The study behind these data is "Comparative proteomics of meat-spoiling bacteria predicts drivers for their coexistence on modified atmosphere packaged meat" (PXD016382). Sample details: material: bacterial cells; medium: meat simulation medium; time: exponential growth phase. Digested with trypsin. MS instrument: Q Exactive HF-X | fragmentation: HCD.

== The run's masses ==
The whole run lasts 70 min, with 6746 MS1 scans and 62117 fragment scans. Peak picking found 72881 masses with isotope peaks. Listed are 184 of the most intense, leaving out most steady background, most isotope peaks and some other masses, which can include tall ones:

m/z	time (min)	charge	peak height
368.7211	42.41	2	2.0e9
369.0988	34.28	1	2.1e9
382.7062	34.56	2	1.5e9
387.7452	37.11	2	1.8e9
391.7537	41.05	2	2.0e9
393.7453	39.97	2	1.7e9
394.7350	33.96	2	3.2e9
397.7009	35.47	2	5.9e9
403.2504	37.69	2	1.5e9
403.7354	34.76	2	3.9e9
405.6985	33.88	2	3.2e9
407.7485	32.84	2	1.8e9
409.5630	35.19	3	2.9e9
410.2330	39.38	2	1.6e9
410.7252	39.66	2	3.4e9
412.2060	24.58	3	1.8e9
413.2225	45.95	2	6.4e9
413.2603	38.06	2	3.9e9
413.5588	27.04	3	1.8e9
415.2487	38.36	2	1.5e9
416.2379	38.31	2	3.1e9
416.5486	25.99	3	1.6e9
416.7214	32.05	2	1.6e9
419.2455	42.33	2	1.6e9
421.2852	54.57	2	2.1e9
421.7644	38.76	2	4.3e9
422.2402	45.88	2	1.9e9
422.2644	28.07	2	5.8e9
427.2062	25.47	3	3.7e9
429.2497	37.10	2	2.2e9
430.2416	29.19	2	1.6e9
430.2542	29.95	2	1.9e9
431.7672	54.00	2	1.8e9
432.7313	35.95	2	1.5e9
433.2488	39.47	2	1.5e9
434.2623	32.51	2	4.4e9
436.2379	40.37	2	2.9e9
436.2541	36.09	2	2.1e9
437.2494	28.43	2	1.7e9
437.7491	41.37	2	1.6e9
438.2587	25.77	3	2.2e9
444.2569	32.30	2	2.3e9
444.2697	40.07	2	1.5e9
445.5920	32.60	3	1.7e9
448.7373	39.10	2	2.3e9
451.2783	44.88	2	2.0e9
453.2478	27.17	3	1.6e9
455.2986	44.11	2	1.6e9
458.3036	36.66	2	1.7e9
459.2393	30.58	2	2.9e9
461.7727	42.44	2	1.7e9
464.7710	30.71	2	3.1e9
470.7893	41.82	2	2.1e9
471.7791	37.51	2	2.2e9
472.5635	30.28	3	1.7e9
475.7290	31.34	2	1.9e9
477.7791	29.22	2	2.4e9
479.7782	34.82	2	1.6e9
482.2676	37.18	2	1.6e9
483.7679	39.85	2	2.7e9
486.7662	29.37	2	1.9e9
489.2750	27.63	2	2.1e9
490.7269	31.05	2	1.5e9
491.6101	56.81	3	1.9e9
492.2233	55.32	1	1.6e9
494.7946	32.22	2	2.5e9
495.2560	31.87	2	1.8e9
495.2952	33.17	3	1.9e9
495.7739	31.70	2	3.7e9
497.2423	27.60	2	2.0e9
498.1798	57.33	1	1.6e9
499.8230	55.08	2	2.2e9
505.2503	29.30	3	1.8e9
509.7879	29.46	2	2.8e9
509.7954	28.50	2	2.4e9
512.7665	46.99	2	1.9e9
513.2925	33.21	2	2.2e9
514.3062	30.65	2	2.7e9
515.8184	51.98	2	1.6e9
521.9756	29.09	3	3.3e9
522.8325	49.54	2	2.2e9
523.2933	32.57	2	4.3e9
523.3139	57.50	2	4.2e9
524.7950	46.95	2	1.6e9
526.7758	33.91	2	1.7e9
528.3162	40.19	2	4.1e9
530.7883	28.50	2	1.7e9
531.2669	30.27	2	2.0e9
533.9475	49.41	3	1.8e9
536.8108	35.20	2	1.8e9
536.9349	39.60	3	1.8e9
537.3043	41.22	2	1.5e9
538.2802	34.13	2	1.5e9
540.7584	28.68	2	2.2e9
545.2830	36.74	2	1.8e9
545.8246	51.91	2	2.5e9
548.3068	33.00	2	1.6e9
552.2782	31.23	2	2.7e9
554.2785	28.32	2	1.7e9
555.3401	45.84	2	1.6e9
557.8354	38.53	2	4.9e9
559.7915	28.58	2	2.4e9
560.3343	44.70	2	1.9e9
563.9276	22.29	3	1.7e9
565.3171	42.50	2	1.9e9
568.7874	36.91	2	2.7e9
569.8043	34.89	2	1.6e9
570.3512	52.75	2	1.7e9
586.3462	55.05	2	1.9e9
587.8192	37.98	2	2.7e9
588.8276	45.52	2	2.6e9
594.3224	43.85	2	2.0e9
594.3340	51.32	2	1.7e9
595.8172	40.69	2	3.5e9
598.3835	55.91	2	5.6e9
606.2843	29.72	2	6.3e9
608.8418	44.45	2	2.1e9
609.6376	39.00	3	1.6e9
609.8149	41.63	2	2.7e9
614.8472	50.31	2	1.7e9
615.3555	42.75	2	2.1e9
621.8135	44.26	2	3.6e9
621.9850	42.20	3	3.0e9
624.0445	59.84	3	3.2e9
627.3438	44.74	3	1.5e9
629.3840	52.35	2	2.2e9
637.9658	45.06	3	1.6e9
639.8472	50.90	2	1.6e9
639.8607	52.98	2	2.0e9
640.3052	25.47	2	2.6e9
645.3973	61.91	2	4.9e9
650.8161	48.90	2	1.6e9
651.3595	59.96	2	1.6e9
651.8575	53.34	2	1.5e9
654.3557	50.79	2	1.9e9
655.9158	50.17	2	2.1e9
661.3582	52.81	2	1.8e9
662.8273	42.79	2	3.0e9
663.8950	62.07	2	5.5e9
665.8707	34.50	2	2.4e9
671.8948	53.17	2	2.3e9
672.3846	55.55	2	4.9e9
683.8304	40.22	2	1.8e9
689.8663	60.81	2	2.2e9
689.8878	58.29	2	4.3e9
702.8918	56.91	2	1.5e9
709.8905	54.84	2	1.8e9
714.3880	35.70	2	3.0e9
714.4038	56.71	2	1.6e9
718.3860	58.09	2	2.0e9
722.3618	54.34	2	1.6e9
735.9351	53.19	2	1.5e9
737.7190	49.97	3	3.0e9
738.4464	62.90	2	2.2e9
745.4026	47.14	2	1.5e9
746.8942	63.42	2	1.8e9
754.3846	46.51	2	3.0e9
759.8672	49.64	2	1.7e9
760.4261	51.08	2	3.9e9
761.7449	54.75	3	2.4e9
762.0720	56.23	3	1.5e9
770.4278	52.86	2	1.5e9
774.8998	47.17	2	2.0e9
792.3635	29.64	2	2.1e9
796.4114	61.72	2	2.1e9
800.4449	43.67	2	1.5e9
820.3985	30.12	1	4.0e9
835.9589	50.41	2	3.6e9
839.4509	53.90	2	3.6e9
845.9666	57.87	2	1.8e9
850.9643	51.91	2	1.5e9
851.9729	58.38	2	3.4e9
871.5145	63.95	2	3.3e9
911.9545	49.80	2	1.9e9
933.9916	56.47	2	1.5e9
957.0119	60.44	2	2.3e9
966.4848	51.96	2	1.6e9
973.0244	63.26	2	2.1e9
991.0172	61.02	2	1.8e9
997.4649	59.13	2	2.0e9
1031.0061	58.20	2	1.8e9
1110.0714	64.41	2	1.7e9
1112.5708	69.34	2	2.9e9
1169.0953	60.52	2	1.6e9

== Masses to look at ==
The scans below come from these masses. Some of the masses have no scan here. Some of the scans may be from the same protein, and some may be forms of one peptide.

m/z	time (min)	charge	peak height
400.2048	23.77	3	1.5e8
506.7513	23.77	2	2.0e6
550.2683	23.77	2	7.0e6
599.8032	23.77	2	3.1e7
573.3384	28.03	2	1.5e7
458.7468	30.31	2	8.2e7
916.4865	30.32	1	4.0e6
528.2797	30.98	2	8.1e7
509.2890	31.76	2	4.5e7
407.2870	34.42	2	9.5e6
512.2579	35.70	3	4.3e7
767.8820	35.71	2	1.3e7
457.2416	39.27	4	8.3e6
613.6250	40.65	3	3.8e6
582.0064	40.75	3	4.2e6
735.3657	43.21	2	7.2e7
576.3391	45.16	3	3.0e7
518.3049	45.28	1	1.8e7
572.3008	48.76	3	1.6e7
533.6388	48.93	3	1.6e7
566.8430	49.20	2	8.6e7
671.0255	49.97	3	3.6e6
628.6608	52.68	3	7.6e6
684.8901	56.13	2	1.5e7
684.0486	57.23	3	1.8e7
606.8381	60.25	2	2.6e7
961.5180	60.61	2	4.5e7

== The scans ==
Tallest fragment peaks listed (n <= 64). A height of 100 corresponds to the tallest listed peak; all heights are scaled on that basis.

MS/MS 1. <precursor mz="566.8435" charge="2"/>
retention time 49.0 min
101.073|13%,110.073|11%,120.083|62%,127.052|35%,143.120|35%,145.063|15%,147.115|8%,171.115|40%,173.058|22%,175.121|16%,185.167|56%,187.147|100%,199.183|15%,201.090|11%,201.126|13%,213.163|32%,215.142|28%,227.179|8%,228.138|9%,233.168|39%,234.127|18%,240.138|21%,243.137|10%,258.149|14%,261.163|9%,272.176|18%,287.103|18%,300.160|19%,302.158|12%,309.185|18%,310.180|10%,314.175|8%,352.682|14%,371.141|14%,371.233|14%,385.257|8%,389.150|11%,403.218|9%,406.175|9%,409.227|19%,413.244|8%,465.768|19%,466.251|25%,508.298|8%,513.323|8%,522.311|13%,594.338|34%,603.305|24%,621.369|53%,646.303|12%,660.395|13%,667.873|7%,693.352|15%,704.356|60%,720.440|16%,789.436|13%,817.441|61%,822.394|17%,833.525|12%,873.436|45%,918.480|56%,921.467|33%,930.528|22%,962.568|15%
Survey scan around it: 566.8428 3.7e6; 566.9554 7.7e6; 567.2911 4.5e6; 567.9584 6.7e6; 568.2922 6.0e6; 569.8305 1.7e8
Proposed peptide: VAELVPTIYK - high, 99%
Protein: Septation ring formation regulator EzrA (ezrA, A0A7Z8CXH2)
Assigned peaks: 143.12 -> a2, 147.12 -> y1, 171.12 -> b2, 300.16 -> b3, 310.18 -> y2, 413.24 -> b4, 508.30 -> y9-H2O++, 621.37 -> y5, 720.44 -> y6, 833.53 -> y7, 962.57 -> y8

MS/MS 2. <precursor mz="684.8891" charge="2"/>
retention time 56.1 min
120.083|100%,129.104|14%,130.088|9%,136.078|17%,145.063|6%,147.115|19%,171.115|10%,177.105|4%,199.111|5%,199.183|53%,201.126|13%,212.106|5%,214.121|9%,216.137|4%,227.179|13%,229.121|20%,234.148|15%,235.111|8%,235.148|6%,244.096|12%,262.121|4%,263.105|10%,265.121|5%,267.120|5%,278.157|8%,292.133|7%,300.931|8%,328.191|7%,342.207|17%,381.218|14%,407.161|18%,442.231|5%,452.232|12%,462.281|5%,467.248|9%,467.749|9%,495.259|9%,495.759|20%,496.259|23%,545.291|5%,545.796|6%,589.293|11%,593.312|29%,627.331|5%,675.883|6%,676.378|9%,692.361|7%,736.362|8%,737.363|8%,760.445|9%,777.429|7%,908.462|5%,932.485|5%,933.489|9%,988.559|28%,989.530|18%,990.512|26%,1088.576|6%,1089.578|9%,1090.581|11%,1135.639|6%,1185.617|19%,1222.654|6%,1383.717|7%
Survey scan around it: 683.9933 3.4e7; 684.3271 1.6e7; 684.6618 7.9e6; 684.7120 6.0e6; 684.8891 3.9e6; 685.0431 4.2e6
Proposed peptide: RLTFLELDFSK - fairly high, 90%
Protein: Septation ring formation regulator EzrA (ezrA, A0A7Z8CXH2)
Assigned peaks: 120.08 -> immonium F, 129.10 -> y1-H2O, 130.09 -> y1-NH3, 147.12 -> y1, 216.14 -> y2-H2O, 234.15 -> y2, 381.22 -> y3, 675.88 -> precursor-H2O++, 676.38 -> precursor-NH3++, 760.45 -> b6, 988.56 -> b8, 1135.64 -> b9, 1222.65 -> b10
Probable second peptide in the scan: SGFDFNEYVGPVFHGGYR/3 at m/z 683.32, with 145.06 -> b2, 292.13 -> b3, 407.16 -> b4, 452.23 -> y4, 589.29 -> y5, 736.36 -> y6, 932.49 -> y8, 1088.58 -> y10

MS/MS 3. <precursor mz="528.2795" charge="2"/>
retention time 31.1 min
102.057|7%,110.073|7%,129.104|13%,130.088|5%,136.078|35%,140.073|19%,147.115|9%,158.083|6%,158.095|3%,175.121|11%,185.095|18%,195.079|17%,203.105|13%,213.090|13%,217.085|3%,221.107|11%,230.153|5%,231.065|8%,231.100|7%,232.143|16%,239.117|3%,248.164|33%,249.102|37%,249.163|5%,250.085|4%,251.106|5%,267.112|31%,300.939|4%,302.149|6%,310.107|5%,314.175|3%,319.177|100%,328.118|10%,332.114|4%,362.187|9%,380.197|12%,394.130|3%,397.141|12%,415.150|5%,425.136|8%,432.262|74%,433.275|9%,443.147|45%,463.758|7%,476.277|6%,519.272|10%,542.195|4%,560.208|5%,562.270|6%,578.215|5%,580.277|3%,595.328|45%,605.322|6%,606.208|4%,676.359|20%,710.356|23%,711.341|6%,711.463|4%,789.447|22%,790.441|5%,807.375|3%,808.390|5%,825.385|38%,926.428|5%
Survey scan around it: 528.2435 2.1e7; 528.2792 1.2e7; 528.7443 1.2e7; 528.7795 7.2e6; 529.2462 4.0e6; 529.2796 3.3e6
Proposed peptide: EHLAELDTK - high, 99%
Protein: Septation ring formation regulator EzrA (ezrA, A0A7Z8CXH2)
Assigned peaks: 102.06 -> a1, 110.07 -> immonium H, 129.10 -> y1-H2O, 130.09 -> y1-NH3, 147.12 -> y1, 230.15 -> y2-H2O, 239.12 -> a2, 248.16 -> y2, 249.10 -> b2-H2O, 267.11 -> b2, 314.18 -> internal-LAE, 362.19 -> b3-H2O, 380.20 -> b3, 463.76 -> y8++, 476.28 -> y4, 519.27 -> precursor-H2O++, 562.27 -> b5-H2O, 580.28 -> b5, 605.32 -> y5, 676.36 -> y6, 789.45 -> y7, 808.39 -> b7
Probable second peptide in the scan: ETDDYISGR/2 at m/z 528.25, with 175.12 -> y1, 231.10 -> b2, 232.14 -> y2, 319.18 -> y3, 432.26 -> y4, 595.33 -> y5, 710.36 -> y6, 825.39 -> y7, 926.43 -> y8

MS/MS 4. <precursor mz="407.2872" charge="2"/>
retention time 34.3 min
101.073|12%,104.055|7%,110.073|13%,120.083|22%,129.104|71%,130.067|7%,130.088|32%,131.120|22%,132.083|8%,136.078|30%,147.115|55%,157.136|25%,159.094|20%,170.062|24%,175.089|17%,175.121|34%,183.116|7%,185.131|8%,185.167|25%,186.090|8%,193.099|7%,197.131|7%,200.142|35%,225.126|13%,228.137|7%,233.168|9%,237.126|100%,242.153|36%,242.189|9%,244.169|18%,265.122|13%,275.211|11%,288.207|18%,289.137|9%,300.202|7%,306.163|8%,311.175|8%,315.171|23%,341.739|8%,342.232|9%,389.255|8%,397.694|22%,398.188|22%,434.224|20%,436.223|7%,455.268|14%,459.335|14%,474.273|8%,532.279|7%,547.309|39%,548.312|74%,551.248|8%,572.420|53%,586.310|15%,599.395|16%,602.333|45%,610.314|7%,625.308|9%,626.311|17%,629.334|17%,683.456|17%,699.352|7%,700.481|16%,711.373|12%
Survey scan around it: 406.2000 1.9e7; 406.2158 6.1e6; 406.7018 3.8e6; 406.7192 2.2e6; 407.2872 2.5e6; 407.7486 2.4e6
Proposed peptide: IQLALKK - high, 99%
Protein: Septation ring formation regulator EzrA (ezrA, A0A7Z8CXH2)
Assigned peaks: 101.07 -> immonium Q, 129.10 -> y1-H2O, 130.09 -> y1-NH3, 147.12 -> y1, 225.13 -> b2-NH3, 242.15 -> b2, 275.21 -> y2, 342.23 -> y6-NH3++, 459.34 -> y4, 572.42 -> y5, 683.46 -> y6-NH3, 700.48 -> y6

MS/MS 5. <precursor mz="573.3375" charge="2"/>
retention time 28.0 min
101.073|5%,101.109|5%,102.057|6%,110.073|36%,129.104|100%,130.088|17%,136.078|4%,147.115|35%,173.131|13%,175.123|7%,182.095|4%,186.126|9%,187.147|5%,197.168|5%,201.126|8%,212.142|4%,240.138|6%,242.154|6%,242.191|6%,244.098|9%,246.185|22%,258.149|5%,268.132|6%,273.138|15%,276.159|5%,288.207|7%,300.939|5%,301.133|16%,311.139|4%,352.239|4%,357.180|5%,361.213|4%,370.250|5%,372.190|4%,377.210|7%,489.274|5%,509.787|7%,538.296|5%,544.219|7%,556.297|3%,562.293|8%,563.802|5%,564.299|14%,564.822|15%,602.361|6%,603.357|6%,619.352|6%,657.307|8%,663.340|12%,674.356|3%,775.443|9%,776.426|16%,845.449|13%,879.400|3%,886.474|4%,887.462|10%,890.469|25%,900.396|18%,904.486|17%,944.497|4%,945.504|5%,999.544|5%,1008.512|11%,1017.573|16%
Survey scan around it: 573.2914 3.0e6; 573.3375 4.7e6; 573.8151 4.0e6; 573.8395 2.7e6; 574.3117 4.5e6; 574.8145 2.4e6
Proposed peptide: KLQLTGQTEK - high, 99%
Protein: Septation ring formation regulator EzrA (ezrA, A0A7Z8CXH2)
Assigned peaks: 101.07 -> immonium Q, 101.11 -> a1, 102.06 -> immonium E, 129.10 -> y1-H2O, 130.09 -> y1-NH3, 147.12 -> y1, 242.19 -> b2, 258.15 -> y2-H2O, 273.14 -> y5-NH3++, 276.16 -> y2, 352.24 -> b3-H2O, 370.25 -> b3, 377.21 -> y3, 562.29 -> y5, 564.82 -> precursor-NH3++, 663.34 -> y6, 776.43 -> y7, 886.47 -> y8-H2O, 887.46 -> y8-NH3, 904.49 -> y8, 1017.57 -> y9
Probable second peptide in the scan: HYNEIQDVK/2 at m/z 573.29, with 246.19 -> y2, 301.13 -> b2, 361.21 -> y3, 489.27 -> y4, 544.22 -> b4, 602.36 -> y5, 657.31 -> b5, 845.45 -> y7, 900.40 -> b7, 1008.51 -> y8

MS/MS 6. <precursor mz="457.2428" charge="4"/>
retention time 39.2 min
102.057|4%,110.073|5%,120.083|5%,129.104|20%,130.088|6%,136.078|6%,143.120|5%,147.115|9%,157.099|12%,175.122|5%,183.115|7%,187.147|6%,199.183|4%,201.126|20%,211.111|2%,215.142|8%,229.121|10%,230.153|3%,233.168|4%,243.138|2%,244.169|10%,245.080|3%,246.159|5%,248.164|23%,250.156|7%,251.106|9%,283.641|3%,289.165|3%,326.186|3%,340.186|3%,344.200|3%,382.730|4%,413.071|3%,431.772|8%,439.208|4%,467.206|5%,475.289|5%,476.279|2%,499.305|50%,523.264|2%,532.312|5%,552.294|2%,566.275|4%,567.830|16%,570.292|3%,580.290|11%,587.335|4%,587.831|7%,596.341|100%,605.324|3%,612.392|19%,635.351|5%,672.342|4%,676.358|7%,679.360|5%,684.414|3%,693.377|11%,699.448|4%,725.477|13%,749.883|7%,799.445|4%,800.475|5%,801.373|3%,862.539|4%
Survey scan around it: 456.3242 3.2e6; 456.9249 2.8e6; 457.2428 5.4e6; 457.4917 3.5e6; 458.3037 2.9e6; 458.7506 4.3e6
Relative to scan 3, the neutral mass is about 770.40 Da heavier. Shared peaks include scan 3's y1, y2, y4, y5 and y6.
Proposed peptide: VEVDEAKEHLAELDTK - fairly high, 90%
Protein: Septation ring formation regulator EzrA (ezrA, A0A7Z8CXH2)
Assigned peaks: 102.06 -> immonium E, 110.07 -> immonium H, 129.10 -> y1-H2O, 130.09 -> y1-NH3, 147.12 -> y1, 201.13 -> a2, 211.11 -> b2-H2O, 229.12 -> b2, 230.15 -> y2-H2O, 248.16 -> y2, 476.28 -> y4, 605.32 -> y5, 676.36 -> y6, 749.88 -> y13++

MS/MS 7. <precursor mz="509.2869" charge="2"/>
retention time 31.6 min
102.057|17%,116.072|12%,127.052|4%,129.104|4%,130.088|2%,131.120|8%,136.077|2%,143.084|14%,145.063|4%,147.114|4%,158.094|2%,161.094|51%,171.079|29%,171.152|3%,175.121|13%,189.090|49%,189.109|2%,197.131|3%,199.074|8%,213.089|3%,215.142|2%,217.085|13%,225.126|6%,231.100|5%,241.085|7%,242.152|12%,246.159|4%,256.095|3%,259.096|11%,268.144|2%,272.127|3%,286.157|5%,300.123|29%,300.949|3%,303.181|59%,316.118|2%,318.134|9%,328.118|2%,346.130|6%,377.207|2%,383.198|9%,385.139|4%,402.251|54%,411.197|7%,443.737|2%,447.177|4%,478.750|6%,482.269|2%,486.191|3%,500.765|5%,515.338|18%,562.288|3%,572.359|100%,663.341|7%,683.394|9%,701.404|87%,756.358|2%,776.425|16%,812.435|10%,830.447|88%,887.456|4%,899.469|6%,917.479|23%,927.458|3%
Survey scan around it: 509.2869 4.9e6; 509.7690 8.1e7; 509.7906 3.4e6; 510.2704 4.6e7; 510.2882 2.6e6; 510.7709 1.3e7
Relative to scan 5, this peptide measures about 128.10 Da lighter. The peaks in common include that scan's y1, y3, y5, y6 and y7. Shifted by that mass: that scan's b3 to 242.15 (b2 here).
Proposed peptide: LQLTGQTEK - fairly high, 90%
Protein: Septation ring formation regulator EzrA (ezrA, A0A7Z8CXH2)
Assigned peaks: 102.06 -> immonium E, 129.10 -> y1-H2O, 130.09 -> y1-NH3, 147.11 -> y1, 225.13 -> b2-NH3, 242.15 -> b2, 377.21 -> y3, 443.74 -> y8-H2O++, 562.29 -> y5, 663.34 -> y6, 776.43 -> y7, 887.46 -> y8-NH3
Probable second peptide in the scan: TSEEGLVGAR/2 at m/z 509.77, with 175.12 -> y1, 189.09 -> b2, 246.16 -> y2, 303.18 -> y3, 318.13 -> b3, 402.25 -> y4, 447.18 -> b4, 515.34 -> y5, 572.36 -> y6, 701.40 -> y7, 830.45 -> y8, 917.48 -> y9

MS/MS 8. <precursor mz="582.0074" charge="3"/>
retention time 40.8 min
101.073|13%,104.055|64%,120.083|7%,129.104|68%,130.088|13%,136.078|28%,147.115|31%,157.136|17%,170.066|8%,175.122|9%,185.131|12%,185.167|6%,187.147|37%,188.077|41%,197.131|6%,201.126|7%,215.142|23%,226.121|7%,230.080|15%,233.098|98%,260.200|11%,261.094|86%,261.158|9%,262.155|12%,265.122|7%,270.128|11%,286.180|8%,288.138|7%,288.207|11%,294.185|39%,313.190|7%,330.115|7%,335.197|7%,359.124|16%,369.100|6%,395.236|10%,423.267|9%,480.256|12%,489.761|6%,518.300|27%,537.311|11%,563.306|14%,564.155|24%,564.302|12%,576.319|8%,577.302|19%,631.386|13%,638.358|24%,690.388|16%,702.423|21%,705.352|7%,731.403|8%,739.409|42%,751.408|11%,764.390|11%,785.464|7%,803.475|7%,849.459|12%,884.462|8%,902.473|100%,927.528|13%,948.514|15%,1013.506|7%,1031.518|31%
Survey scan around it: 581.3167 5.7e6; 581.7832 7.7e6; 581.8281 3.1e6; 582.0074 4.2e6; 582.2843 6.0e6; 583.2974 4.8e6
Proposed peptide: KIALM(ox)DKPVIDEINK selected as M+1 - low, 60%; other - low, 40%
Protein: Septation ring formation regulator EzrA (ezrA, A0A7Z8CXH2), if the peptide is right
Assigned peaks: 104.06 -> immonium M, 129.10 -> y1-H2O, 130.09 -> y1-NH3, 147.12 -> y1, 261.16 -> y2, 731.40 -> y6, 751.41 -> y13++, 927.53 -> y8

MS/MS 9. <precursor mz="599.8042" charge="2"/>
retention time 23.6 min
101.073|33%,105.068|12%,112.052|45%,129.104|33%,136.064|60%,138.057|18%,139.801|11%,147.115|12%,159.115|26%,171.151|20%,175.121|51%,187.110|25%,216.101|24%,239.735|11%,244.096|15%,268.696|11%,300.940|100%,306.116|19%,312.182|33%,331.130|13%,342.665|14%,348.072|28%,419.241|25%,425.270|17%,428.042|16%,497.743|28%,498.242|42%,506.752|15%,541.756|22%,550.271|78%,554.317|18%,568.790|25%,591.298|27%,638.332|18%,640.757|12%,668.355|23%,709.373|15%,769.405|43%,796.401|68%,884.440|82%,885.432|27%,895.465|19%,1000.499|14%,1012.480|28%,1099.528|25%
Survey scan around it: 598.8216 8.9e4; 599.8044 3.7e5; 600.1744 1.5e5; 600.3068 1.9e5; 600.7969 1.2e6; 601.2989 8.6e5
Proposed peptide: VSQDTNELHR - high, 99%
Protein: Septation ring formation regulator EzrA (ezrA, A0A7Z8CXH2)
Assigned peaks: 101.07 -> immonium Q, 159.12 -> a2, 175.12 -> y1, 187.11 -> b2, 312.18 -> y2, 331.13 -> internal-SQD, 425.27 -> y3, 497.74 -> y8-H2O++, 498.24 -> y8-NH3++, 506.75 -> y8++, 541.76 -> y9-NH3++, 550.27 -> y9++, 554.32 -> y4, 668.36 -> y5, 769.41 -> y6, 884.44 -> y7, 1099.53 -> y9
Probable second peptide in the scan: ASM(ox)VSAGDYKR/2 at m/z 600.80, with 306.12 -> b3, 638.33 -> y5, 709.37 -> y6, 796.40 -> y7

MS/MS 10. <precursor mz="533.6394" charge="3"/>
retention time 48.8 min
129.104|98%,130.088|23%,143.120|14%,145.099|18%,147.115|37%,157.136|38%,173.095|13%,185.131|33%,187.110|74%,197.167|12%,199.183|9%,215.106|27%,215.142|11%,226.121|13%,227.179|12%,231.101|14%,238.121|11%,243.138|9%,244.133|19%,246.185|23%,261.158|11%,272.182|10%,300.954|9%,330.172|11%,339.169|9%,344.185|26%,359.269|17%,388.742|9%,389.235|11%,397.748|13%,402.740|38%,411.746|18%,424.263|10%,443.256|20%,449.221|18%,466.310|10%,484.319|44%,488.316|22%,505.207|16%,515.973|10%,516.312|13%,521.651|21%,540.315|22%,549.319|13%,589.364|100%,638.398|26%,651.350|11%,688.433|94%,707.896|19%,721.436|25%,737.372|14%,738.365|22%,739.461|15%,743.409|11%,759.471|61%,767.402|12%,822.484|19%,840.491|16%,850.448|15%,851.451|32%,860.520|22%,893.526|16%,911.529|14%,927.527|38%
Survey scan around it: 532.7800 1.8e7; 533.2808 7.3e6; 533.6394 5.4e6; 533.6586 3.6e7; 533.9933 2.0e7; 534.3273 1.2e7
Proposed peptide: IALMDKPVIDEINK - fairly high, 90%
Protein: Septation ring formation regulator EzrA (ezrA, A0A7Z8CXH2)
Assigned peaks: 129.10 -> y1-H2O, 130.09 -> y1-NH3, 147.12 -> y1, 157.14 -> a2, 185.13 -> b2, 244.13 -> y2-NH3, 261.16 -> y2, 651.35 -> y11++, 707.90 -> y12++, 743.41 -> y13++, 927.53 -> y8
Probable second peptide in the scan: KLLEPGTTAVTELVK/3 at m/z 533.66, with 246.19 -> y2, 359.27 -> y3, 484.32 -> b4, 488.32 -> y4, 589.36 -> y5, 638.40 -> b6, 688.43 -> y6, 759.47 -> y7, 840.49 -> b8, 860.52 -> y8, 911.53 -> b9

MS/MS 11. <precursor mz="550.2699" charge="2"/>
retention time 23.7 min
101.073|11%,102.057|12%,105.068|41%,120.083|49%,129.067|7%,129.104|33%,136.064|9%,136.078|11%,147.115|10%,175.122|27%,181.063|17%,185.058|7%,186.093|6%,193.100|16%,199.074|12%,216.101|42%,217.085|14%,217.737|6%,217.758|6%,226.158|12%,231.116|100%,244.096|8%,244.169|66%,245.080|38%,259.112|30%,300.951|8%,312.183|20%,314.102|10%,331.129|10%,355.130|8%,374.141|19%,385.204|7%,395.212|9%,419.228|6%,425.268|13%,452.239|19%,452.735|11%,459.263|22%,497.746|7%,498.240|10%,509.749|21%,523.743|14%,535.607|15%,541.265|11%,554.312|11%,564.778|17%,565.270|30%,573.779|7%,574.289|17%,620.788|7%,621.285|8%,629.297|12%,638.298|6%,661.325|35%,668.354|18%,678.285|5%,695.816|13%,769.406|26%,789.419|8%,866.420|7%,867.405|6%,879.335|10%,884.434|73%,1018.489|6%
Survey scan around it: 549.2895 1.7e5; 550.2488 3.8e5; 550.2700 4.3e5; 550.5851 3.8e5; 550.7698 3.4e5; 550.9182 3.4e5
Compared with scan 9, the neutral mass is about 99.07 Da lighter. The two peak together, so the shorter may have broken off the longer in the ion source. Shared peaks include scan 9's y1, y2, y3, y4, y5, y6 and y7.
Proposed peptide: SQDTNELHR - high, 99%
Protein: Septation ring formation regulator EzrA (ezrA, A0A7Z8CXH2)
Assigned peaks: 101.07 -> immonium Q, 102.06 -> immonium E, 175.12 -> y1, 199.07 -> b2-NH3, 216.10 -> b2, 312.18 -> y2, 314.10 -> b3-NH3, 331.13 -> b3, 385.20 -> y6++, 425.27 -> y3, 497.75 -> y8-H2O++, 498.24 -> y8-NH3++, 541.27 -> precursor-H2O++, 554.31 -> y4, 668.35 -> y5, 769.41 -> y6, 866.42 -> y7-H2O, 867.41 -> y7-NH3, 884.43 -> y7

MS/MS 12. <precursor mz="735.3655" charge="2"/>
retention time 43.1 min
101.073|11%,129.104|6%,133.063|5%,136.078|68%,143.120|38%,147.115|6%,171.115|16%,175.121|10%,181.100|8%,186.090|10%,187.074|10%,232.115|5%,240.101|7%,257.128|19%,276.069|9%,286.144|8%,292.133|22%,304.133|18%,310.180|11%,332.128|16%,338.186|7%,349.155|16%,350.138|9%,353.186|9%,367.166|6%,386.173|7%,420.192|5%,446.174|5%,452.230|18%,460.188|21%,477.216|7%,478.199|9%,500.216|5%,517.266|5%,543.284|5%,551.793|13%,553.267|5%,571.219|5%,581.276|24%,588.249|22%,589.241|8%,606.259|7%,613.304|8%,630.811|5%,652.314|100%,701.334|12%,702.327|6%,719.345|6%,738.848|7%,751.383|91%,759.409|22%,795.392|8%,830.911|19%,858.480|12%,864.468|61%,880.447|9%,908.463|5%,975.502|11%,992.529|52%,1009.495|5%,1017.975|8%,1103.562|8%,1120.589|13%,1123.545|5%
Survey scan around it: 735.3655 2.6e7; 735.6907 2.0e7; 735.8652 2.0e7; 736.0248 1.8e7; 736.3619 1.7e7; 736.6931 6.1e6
Proposed peptide: EGYQQLVAENYR - high, 99%
Protein: Septation ring formation regulator EzrA (ezrA, A0A7Z8CXH2)
Assigned peaks: 101.07 -> immonium Q, 136.08 -> immonium Y, 143.12 -> internal-VA-CO, 171.12 -> internal-VA, 175.12 -> y1, 187.07 -> b2, 257.13 -> internal-QQ, 292.13 -> internal-YQ, 332.13 -> b3-H2O, 338.19 -> y2, 349.16 -> internal-GYQ, 350.14 -> b3, 420.19 -> internal-YQQ, 452.23 -> y3, 460.19 -> b4-H2O, 477.22 -> internal-GYQQ, 478.20 -> b4, 551.79 -> y9-H2O++, 581.28 -> y4, 588.25 -> b5-H2O, 606.26 -> b5, 652.31 -> y5, 701.33 -> b6-H2O, 719.35 -> b6, 751.38 -> y6, 864.47 -> y7, 975.50 -> y8-NH3, 992.53 -> y8, 1103.56 -> y9-NH3, 1120.59 -> y9

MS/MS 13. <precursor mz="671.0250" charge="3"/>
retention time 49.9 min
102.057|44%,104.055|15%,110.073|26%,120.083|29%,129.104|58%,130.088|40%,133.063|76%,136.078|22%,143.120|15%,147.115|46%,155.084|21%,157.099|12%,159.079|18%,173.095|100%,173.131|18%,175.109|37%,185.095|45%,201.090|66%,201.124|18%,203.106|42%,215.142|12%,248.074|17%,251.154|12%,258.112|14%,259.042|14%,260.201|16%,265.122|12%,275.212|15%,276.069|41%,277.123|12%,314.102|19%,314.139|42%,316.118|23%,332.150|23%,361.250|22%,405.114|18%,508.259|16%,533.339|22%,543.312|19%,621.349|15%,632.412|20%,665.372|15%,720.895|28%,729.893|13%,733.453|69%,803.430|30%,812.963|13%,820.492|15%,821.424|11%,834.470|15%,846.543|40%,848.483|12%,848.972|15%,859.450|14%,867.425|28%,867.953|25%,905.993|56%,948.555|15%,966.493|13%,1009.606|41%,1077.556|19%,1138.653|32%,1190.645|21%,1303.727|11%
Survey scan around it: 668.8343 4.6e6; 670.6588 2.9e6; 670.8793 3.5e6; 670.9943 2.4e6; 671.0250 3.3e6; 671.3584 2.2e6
Proposed peptide: AEDAALHIINETEESIKK - high, 99%
Protein: Septation ring formation regulator EzrA (ezrA, A0A7Z8CXH2)
Assigned peaks: 102.06 -> immonium E, 110.07 -> immonium H, 129.10 -> y1-H2O, 130.09 -> y1-NH3, 147.12 -> y1, 173.10 -> a2, 201.09 -> b2, 258.11 -> internal-DAA, 275.21 -> y2, 316.12 -> b3, 720.90 -> y12++, 812.96 -> y14++, 821.42 -> b8, 834.47 -> y7, 848.48 -> y15++, 905.99 -> y16++, 1077.56 -> y9, 1190.65 -> y10, 1303.73 -> y11
Probable second peptide in the scan: TTEYLTVTALTK/2 at m/z 670.88, with 203.11 -> b2, 332.15 -> b3, 361.25 -> y3, 533.34 -> y5, 733.45 -> y7, 846.54 -> y8, 1009.61 -> y9, 1138.65 -> y10

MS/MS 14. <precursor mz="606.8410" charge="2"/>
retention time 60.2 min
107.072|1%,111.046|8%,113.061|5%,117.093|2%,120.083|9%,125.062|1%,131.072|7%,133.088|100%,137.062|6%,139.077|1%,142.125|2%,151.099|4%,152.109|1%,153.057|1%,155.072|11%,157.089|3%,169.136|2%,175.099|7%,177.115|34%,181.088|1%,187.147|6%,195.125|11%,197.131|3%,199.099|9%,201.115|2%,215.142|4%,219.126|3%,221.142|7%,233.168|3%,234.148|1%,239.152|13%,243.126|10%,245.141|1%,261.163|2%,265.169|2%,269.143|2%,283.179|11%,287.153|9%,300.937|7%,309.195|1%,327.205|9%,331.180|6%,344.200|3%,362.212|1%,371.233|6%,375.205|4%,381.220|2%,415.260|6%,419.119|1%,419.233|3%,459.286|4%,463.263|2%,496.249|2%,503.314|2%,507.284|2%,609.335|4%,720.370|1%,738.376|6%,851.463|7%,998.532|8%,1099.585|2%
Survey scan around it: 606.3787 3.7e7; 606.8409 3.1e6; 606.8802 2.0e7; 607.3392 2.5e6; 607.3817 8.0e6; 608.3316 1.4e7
Proposed peptide: LTFLELDFSK - fairly high, 90%
Protein: Septation ring formation regulator EzrA (ezrA, A0A7Z8CXH2)
Assigned peaks: 120.08 -> immonium F, 187.15 -> a2, 197.13 -> b2-H2O, 215.14 -> b2, 234.15 -> y2, 344.20 -> b3-H2O, 362.21 -> b3, 381.22 -> y3, 496.25 -> y4, 609.34 -> y5, 720.37 -> y6-H2O, 738.38 -> y6, 851.46 -> y7, 998.53 -> y8, 1099.59 -> y9

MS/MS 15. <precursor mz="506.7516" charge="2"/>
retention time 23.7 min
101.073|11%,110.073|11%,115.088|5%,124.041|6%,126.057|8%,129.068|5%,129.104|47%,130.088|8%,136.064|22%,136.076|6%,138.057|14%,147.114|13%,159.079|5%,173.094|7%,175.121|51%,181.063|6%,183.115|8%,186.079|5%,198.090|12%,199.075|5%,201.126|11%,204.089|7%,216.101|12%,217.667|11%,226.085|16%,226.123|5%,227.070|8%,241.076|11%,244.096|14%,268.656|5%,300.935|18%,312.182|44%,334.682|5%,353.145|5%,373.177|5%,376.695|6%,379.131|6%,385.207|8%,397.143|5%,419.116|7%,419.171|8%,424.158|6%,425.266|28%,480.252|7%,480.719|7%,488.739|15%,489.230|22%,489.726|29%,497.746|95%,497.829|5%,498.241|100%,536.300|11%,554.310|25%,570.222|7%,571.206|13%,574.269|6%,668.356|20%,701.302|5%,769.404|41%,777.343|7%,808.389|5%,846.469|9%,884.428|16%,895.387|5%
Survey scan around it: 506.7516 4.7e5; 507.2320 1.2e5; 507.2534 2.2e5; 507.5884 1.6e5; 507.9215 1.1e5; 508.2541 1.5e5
Compared with scan 11, this peptide measures about 87.04 Da lighter. The two peak together, so the shorter may have broken off the longer in the ion source. The peaks in common include scan 11's y1, y2, y3, y4, y5, y6, y6++ and y7. Shifted by that mass: that scan's b3 to 244.10 (b2 here).
Proposed peptide: QDTNELHR - high, 99%
Protein: Septation ring formation regulator EzrA (ezrA, A0A7Z8CXH2)
Assigned peaks: 101.07 -> a1, 110.07 -> immonium H, 175.12 -> y1, 216.10 -> a2, 226.09 -> b2-H2O, 227.07 -> b2-NH3, 244.10 -> b2, 268.66 -> y4-H2O++, 312.18 -> y2, 334.68 -> y5++, 376.70 -> y6-NH3++, 385.21 -> y6++, 425.27 -> y3, 497.75 -> precursor-H2O++, 498.24 -> precursor-NH3++, 536.30 -> y4-H2O, 554.31 -> y4, 570.22 -> b5-H2O, 571.21 -> b5-NH3, 668.36 -> y5, 769.40 -> y6, 884.43 -> y7

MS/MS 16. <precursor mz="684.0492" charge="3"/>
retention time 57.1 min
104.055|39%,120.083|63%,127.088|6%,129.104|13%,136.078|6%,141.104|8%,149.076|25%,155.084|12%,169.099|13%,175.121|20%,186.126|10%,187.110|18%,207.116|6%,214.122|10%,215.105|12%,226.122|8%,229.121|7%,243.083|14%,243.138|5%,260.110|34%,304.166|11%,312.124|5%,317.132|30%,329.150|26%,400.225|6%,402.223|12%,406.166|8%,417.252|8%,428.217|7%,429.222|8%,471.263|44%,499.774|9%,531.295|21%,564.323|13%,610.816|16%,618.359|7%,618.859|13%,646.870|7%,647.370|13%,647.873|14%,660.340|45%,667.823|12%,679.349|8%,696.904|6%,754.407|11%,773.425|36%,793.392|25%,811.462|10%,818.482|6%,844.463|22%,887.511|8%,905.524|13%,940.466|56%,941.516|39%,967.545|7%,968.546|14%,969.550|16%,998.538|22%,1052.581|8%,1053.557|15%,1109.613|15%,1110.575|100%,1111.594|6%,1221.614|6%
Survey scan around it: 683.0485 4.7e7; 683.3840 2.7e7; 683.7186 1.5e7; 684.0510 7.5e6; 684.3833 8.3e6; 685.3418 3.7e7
Proposed peptide: KLLTQSFSFGPALENLER - high, 99%
Protein: Septation ring formation regulator EzrA (ezrA, A0A7Z8CXH2)
Assigned peaks: 120.08 -> immonium F, 175.12 -> y1, 226.12 -> internal-GPA, 304.17 -> y2, 400.23 -> y3-NH3, 417.25 -> y3, 428.22 -> internal-ALEN, 471.26 -> y8++, 499.77 -> y9++, 531.30 -> y4, 660.34 -> y5, 773.43 -> y6, 818.48 -> b7, 844.46 -> y7, 887.51 -> b8-H2O, 905.52 -> b8, 941.52 -> y8, 998.54 -> y9, 1109.61 -> b10

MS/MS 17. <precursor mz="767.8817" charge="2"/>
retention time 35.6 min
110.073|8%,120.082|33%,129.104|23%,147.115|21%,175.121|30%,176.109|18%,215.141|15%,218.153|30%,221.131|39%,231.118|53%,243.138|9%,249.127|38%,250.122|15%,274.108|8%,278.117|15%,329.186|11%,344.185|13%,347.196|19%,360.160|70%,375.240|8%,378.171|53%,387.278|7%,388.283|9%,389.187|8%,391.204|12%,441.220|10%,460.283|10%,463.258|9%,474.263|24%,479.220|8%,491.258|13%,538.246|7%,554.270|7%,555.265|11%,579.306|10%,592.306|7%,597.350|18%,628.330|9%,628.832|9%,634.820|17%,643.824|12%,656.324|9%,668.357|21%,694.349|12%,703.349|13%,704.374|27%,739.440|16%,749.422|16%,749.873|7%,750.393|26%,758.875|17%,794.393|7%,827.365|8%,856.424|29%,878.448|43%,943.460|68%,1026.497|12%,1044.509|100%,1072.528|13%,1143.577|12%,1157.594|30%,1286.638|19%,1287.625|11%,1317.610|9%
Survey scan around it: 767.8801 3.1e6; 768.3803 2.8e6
Proposed peptide: FTELTSSGDHIEAK - high, 99%
Protein: Septation ring formation regulator EzrA (ezrA, A0A7Z8CXH2)
Assigned peaks: 110.07 -> immonium H, 120.08 -> immonium F, 129.10 -> y1-H2O, 147.12 -> y1, 215.14 -> internal-LT, 218.15 -> y2, 221.13 -> a2, 231.12 -> b2-H2O, 243.14 -> internal-EL, 249.13 -> b2, 329.19 -> y3-H2O, 344.19 -> internal-TEL, 347.20 -> y3, 360.16 -> b3-H2O, 378.17 -> b3, 460.28 -> y4, 463.26 -> a4, 491.26 -> b4, 538.25 -> b10++, 579.31 -> y11++, 592.31 -> b5, 634.82 -> y12-H2O++, 643.82 -> y12++, 694.35 -> y13++, 758.88 -> precursor-H2O++, 856.42 -> y8, 943.46 -> y9, 1026.50 -> y10-H2O, 1044.51 -> y10, 1157.59 -> y11, 1286.64 -> y12, 1317.61 -> b12

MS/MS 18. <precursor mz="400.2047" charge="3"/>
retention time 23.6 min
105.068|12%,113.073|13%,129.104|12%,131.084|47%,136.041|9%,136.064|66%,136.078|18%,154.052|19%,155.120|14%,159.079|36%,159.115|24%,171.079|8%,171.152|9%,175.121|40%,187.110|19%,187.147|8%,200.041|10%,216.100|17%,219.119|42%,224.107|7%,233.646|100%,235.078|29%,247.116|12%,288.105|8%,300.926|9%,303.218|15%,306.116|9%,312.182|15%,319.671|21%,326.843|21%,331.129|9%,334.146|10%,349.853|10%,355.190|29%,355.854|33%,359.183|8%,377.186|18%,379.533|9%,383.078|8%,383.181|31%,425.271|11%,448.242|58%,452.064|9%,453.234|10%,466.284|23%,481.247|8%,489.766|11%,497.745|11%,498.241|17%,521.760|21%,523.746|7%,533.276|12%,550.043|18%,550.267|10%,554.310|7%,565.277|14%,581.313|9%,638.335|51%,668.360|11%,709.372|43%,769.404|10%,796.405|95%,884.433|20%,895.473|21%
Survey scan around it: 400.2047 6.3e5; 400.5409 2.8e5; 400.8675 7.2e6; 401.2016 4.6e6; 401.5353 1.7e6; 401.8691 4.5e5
The same neutral mass as scan 9, in a different charge state and at about the same time. Recurring here: scan 9's y1, y2, y3, y4, y5, y6, y7 and y9++.
Proposed peptide: VSQDTNELHR - fairly high, 90%
Protein: Septation ring formation regulator EzrA (ezrA, A0A7Z8CXH2)
Assigned peaks: 159.12 -> a2, 175.12 -> y1, 187.11 -> b2, 312.18 -> y2, 425.27 -> y3, 497.75 -> y8-H2O++, 498.24 -> y8-NH3++, 550.27 -> y9++, 554.31 -> y4, 668.36 -> y5, 769.40 -> y6, 884.43 -> y7
Probable second peptide in the scan: ASM(ox)VSAGDYKR/3 at m/z 400.87, with 159.08 -> b2, 303.22 -> y2, 306.12 -> b3, 466.28 -> y3, 581.31 -> y4, 638.34 -> y5, 709.37 -> y6, 796.41 -> y7, 895.47 -> y8

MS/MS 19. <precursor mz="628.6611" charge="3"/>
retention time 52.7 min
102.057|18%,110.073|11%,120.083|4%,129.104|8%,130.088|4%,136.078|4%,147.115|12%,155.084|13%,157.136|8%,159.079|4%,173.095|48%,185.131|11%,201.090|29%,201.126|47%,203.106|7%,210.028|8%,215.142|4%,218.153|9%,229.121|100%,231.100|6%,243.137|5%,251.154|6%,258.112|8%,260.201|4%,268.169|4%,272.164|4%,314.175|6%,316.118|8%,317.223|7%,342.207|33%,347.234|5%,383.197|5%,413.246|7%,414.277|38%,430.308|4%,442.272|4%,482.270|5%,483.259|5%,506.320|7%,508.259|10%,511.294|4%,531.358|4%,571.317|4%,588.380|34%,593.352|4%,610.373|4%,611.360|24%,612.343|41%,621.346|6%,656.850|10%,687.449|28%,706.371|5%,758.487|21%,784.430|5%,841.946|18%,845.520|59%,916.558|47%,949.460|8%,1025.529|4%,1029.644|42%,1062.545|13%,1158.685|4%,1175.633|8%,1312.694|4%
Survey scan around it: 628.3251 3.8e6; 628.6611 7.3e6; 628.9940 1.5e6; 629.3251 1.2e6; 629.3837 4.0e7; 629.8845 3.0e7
Proposed peptide: AEDAALHIINETEESIK selected as M+1 - high, 99%
Protein: Septation ring formation regulator EzrA (ezrA, A0A7Z8CXH2)
Assigned peaks: 102.06 -> immonium E, 110.07 -> immonium H, 129.10 -> y1-H2O, 130.09 -> y1-NH3, 147.12 -> y1, 173.10 -> a2, 201.09 -> b2, 258.11 -> internal-DAA, 260.20 -> y2, 316.12 -> b3, 347.23 -> y3, 656.85 -> y11++, 706.37 -> y6, 784.43 -> y14++, 841.95 -> y15++, 949.46 -> y8, 1062.55 -> y9, 1175.63 -> y10, 1312.69 -> y11

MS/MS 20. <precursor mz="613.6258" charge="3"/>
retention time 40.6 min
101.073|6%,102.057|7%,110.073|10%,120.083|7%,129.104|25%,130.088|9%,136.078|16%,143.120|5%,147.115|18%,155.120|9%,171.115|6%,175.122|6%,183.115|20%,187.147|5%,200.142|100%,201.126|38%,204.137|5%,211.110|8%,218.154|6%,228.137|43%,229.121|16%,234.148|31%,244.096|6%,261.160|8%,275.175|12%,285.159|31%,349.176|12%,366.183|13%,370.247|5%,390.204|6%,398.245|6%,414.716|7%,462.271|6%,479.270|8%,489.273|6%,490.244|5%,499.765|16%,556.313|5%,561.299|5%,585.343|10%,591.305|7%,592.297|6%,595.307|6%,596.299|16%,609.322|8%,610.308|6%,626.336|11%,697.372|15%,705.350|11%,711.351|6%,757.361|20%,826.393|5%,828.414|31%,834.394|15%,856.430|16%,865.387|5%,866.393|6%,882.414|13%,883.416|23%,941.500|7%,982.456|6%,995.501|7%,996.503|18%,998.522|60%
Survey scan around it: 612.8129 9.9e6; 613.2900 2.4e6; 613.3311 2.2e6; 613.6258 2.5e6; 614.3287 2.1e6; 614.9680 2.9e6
Proposed peptide: IDHLYDVM(ox)ENEIDSK selected as M+2 - high, 99%
Protein: Septation ring formation regulator EzrA (ezrA, A0A7Z8CXH2)
Assigned peaks: 102.06 -> immonium E, 110.07 -> immonium H, 129.10 -> y1-H2O, 130.09 -> y1-NH3, 136.08 -> immonium Y, 147.12 -> y1, 201.13 -> a2, 211.11 -> b2-H2O, 229.12 -> b2, 234.15 -> y2, 349.18 -> y3, 366.18 -> b3, 479.27 -> b4, 591.31 -> y5, 705.35 -> y6, 757.36 -> b6, 834.39 -> y7, 856.43 -> b7

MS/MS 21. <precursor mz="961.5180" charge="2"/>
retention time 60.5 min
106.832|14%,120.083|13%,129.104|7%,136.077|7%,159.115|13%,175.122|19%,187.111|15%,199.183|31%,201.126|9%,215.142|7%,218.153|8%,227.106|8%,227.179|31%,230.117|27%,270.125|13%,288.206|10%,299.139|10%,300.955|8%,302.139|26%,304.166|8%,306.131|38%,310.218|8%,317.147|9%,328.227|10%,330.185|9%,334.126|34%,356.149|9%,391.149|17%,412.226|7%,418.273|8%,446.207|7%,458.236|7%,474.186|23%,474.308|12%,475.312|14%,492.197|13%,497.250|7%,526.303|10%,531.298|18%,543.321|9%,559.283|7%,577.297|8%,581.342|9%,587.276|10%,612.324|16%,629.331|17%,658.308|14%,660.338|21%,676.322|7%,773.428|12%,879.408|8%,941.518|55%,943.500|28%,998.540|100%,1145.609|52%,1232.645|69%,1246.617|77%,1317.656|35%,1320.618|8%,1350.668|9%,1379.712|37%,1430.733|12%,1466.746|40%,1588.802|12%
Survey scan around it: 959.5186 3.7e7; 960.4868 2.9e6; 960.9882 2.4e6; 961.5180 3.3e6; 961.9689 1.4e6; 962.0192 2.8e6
Compared with scan 16, this peptide measures about 128.10 Da lighter. Recurring here: scan 16's y1, y2, y4, y5, y6, y8 and y9.
Proposed peptide: LLTQSFSFGPALENLER - high, 99%
Protein: Septation ring formation regulator EzrA (ezrA, A0A7Z8CXH2)
Assigned peaks: 120.08 -> immonium F, 175.12 -> y1, 199.18 -> a2, 215.14 -> internal-LT, 227.18 -> b2, 230.12 -> internal-TQ, 299.14 -> internal-TQS-H2O, 304.17 -> y2, 310.22 -> b3-H2O, 317.15 -> internal-TQS, 328.23 -> b3, 531.30 -> y4, 543.32 -> b5, 660.34 -> y5, 773.43 -> y6, 941.52 -> y8, 998.54 -> y9, 1145.61 -> y10, 1232.65 -> y11, 1379.71 -> y12, 1466.75 -> y13

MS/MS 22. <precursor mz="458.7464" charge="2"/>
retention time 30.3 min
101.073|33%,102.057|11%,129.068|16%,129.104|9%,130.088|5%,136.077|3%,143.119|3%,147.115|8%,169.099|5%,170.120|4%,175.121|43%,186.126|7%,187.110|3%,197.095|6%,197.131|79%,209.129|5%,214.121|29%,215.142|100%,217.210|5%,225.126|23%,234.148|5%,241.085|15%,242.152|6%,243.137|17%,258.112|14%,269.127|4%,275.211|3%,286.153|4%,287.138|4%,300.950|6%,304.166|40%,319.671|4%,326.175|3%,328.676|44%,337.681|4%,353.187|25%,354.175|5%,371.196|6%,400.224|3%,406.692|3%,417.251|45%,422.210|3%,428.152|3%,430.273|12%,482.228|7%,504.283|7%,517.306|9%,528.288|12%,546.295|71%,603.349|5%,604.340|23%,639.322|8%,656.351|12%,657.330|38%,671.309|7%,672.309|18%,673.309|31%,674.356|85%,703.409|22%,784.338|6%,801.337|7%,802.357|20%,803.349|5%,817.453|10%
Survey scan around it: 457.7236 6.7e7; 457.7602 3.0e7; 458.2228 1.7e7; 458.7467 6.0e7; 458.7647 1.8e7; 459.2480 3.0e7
Proposed peptide: EIQEIER - high, 99%
Protein: Septation ring formation regulator EzrA (ezrA, A0A7Z8CXH2)
Assigned peaks: 101.07 -> immonium Q, 102.06 -> a1, 175.12 -> y1, 215.14 -> a2, 225.13 -> b2-H2O, 242.15 -> internal-IQ, 243.14 -> b2, 258.11 -> internal-QE, 286.15 -> y2-H2O, 287.14 -> y2-NH3, 304.17 -> y2, 328.68 -> y5-H2O++, 337.68 -> y5++, 353.19 -> b3-H2O, 371.20 -> b3, 400.22 -> y3-NH3, 417.25 -> y3, 482.23 -> b4-H2O, 528.29 -> y4-H2O, 546.30 -> y4, 656.35 -> y5-H2O, 657.33 -> y5-NH3, 674.36 -> y5

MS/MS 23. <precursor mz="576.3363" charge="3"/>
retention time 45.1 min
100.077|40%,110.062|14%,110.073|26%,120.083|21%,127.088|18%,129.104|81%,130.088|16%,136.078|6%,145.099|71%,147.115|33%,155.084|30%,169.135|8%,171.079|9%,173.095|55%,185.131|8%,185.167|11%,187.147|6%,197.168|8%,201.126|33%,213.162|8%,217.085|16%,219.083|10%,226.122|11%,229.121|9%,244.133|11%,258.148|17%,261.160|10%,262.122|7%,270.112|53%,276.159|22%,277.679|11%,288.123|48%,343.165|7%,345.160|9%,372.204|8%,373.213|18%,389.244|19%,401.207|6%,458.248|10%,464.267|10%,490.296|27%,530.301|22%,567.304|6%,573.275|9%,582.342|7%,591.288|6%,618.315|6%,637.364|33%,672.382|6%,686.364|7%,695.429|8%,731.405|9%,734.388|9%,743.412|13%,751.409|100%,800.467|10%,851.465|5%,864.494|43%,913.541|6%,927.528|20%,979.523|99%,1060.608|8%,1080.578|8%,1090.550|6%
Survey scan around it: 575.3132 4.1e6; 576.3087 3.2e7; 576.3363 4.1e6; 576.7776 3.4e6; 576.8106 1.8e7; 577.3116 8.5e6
Against scan 10, the neutral mass is about 128.09 Da heavier. The peaks in common include that scan's y1, y2, y8 and y13++.
Proposed peptide: KIALMDKPVIDEINK - fairly high, 90%
Protein: Septation ring formation regulator EzrA (ezrA, A0A7Z8CXH2)
Assigned peaks: 129.10 -> y1-H2O, 130.09 -> y1-NH3, 147.12 -> y1, 244.13 -> y2-NH3, 261.16 -> y2, 464.27 -> y8++, 490.30 -> b9-NH3++, 618.32 -> y5, 672.38 -> b6, 731.41 -> y6, 743.41 -> y13++, 927.53 -> y8
Probable second peptide in the scan: ATDINFTIEK/2 at m/z 576.31, with 173.10 -> b2, 276.16 -> y2, 288.12 -> b3, 389.24 -> y3, 401.21 -> b4, 637.36 -> y5, 751.41 -> y6, 864.49 -> y7, 979.52 -> y8, 1080.58 -> y9

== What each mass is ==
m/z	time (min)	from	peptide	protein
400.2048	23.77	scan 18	VSQDTNELHR	ezrA
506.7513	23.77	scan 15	QDTNELHR	ezrA
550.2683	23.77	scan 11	SQDTNELHR	ezrA
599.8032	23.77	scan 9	VSQDTNELHR	ezrA
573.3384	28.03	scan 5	KLQLTGQTEK	ezrA
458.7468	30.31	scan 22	EIQEIER	ezrA
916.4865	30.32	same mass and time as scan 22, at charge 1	EIQEIER	ezrA
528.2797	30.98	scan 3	EHLAELDTK	ezrA
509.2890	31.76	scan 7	LQLTGQTEK	ezrA
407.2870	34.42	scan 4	IQLALKK	ezrA
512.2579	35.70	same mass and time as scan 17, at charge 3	FTELTSSGDHIEAK	ezrA
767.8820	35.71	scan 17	FTELTSSGDHIEAK	ezrA
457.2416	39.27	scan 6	VEVDEAKEHLAELDTK	ezrA
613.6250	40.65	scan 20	IDHLYDVM(ox)ENEIDSK selected as M+2	ezrA
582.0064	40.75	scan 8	KIALM(ox)DKPVIDEINK selected as M+1 (uncertain)	ezrA, if the peptide is right
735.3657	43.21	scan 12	EGYQQLVAENYR	ezrA
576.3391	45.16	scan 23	KIALMDKPVIDEINK	ezrA
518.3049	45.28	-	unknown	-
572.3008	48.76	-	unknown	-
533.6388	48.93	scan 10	IALMDKPVIDEINK	ezrA
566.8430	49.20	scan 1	VAELVPTIYK	ezrA
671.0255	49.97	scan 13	AEDAALHIINETEESIKK	ezrA
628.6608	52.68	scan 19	AEDAALHIINETEESIK selected as M+1	ezrA
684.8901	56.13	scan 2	RLTFLELDFSK	ezrA
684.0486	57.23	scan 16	KLLTQSFSFGPALENLER	ezrA
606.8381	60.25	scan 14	LTFLELDFSK	ezrA
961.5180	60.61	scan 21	LLTQSFSFGPALENLER	ezrA

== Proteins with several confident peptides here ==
- Scans 1, 2, 3, 4, 5, 6, 7, 9, 10, 11, 12, 13, 14, 15, 16, 17, 18, 19, 20, 21, 22 and 23: 21 peptides of Septation ring formation regulator EzrA (ezrA, A0A7Z8CXH2). These scans cover residues 39-53, 56-65, 107-131, 156-198, 204-223, 238-249, 258-264 and 276-306 of its 571 residues. Scan 8 may belong here too.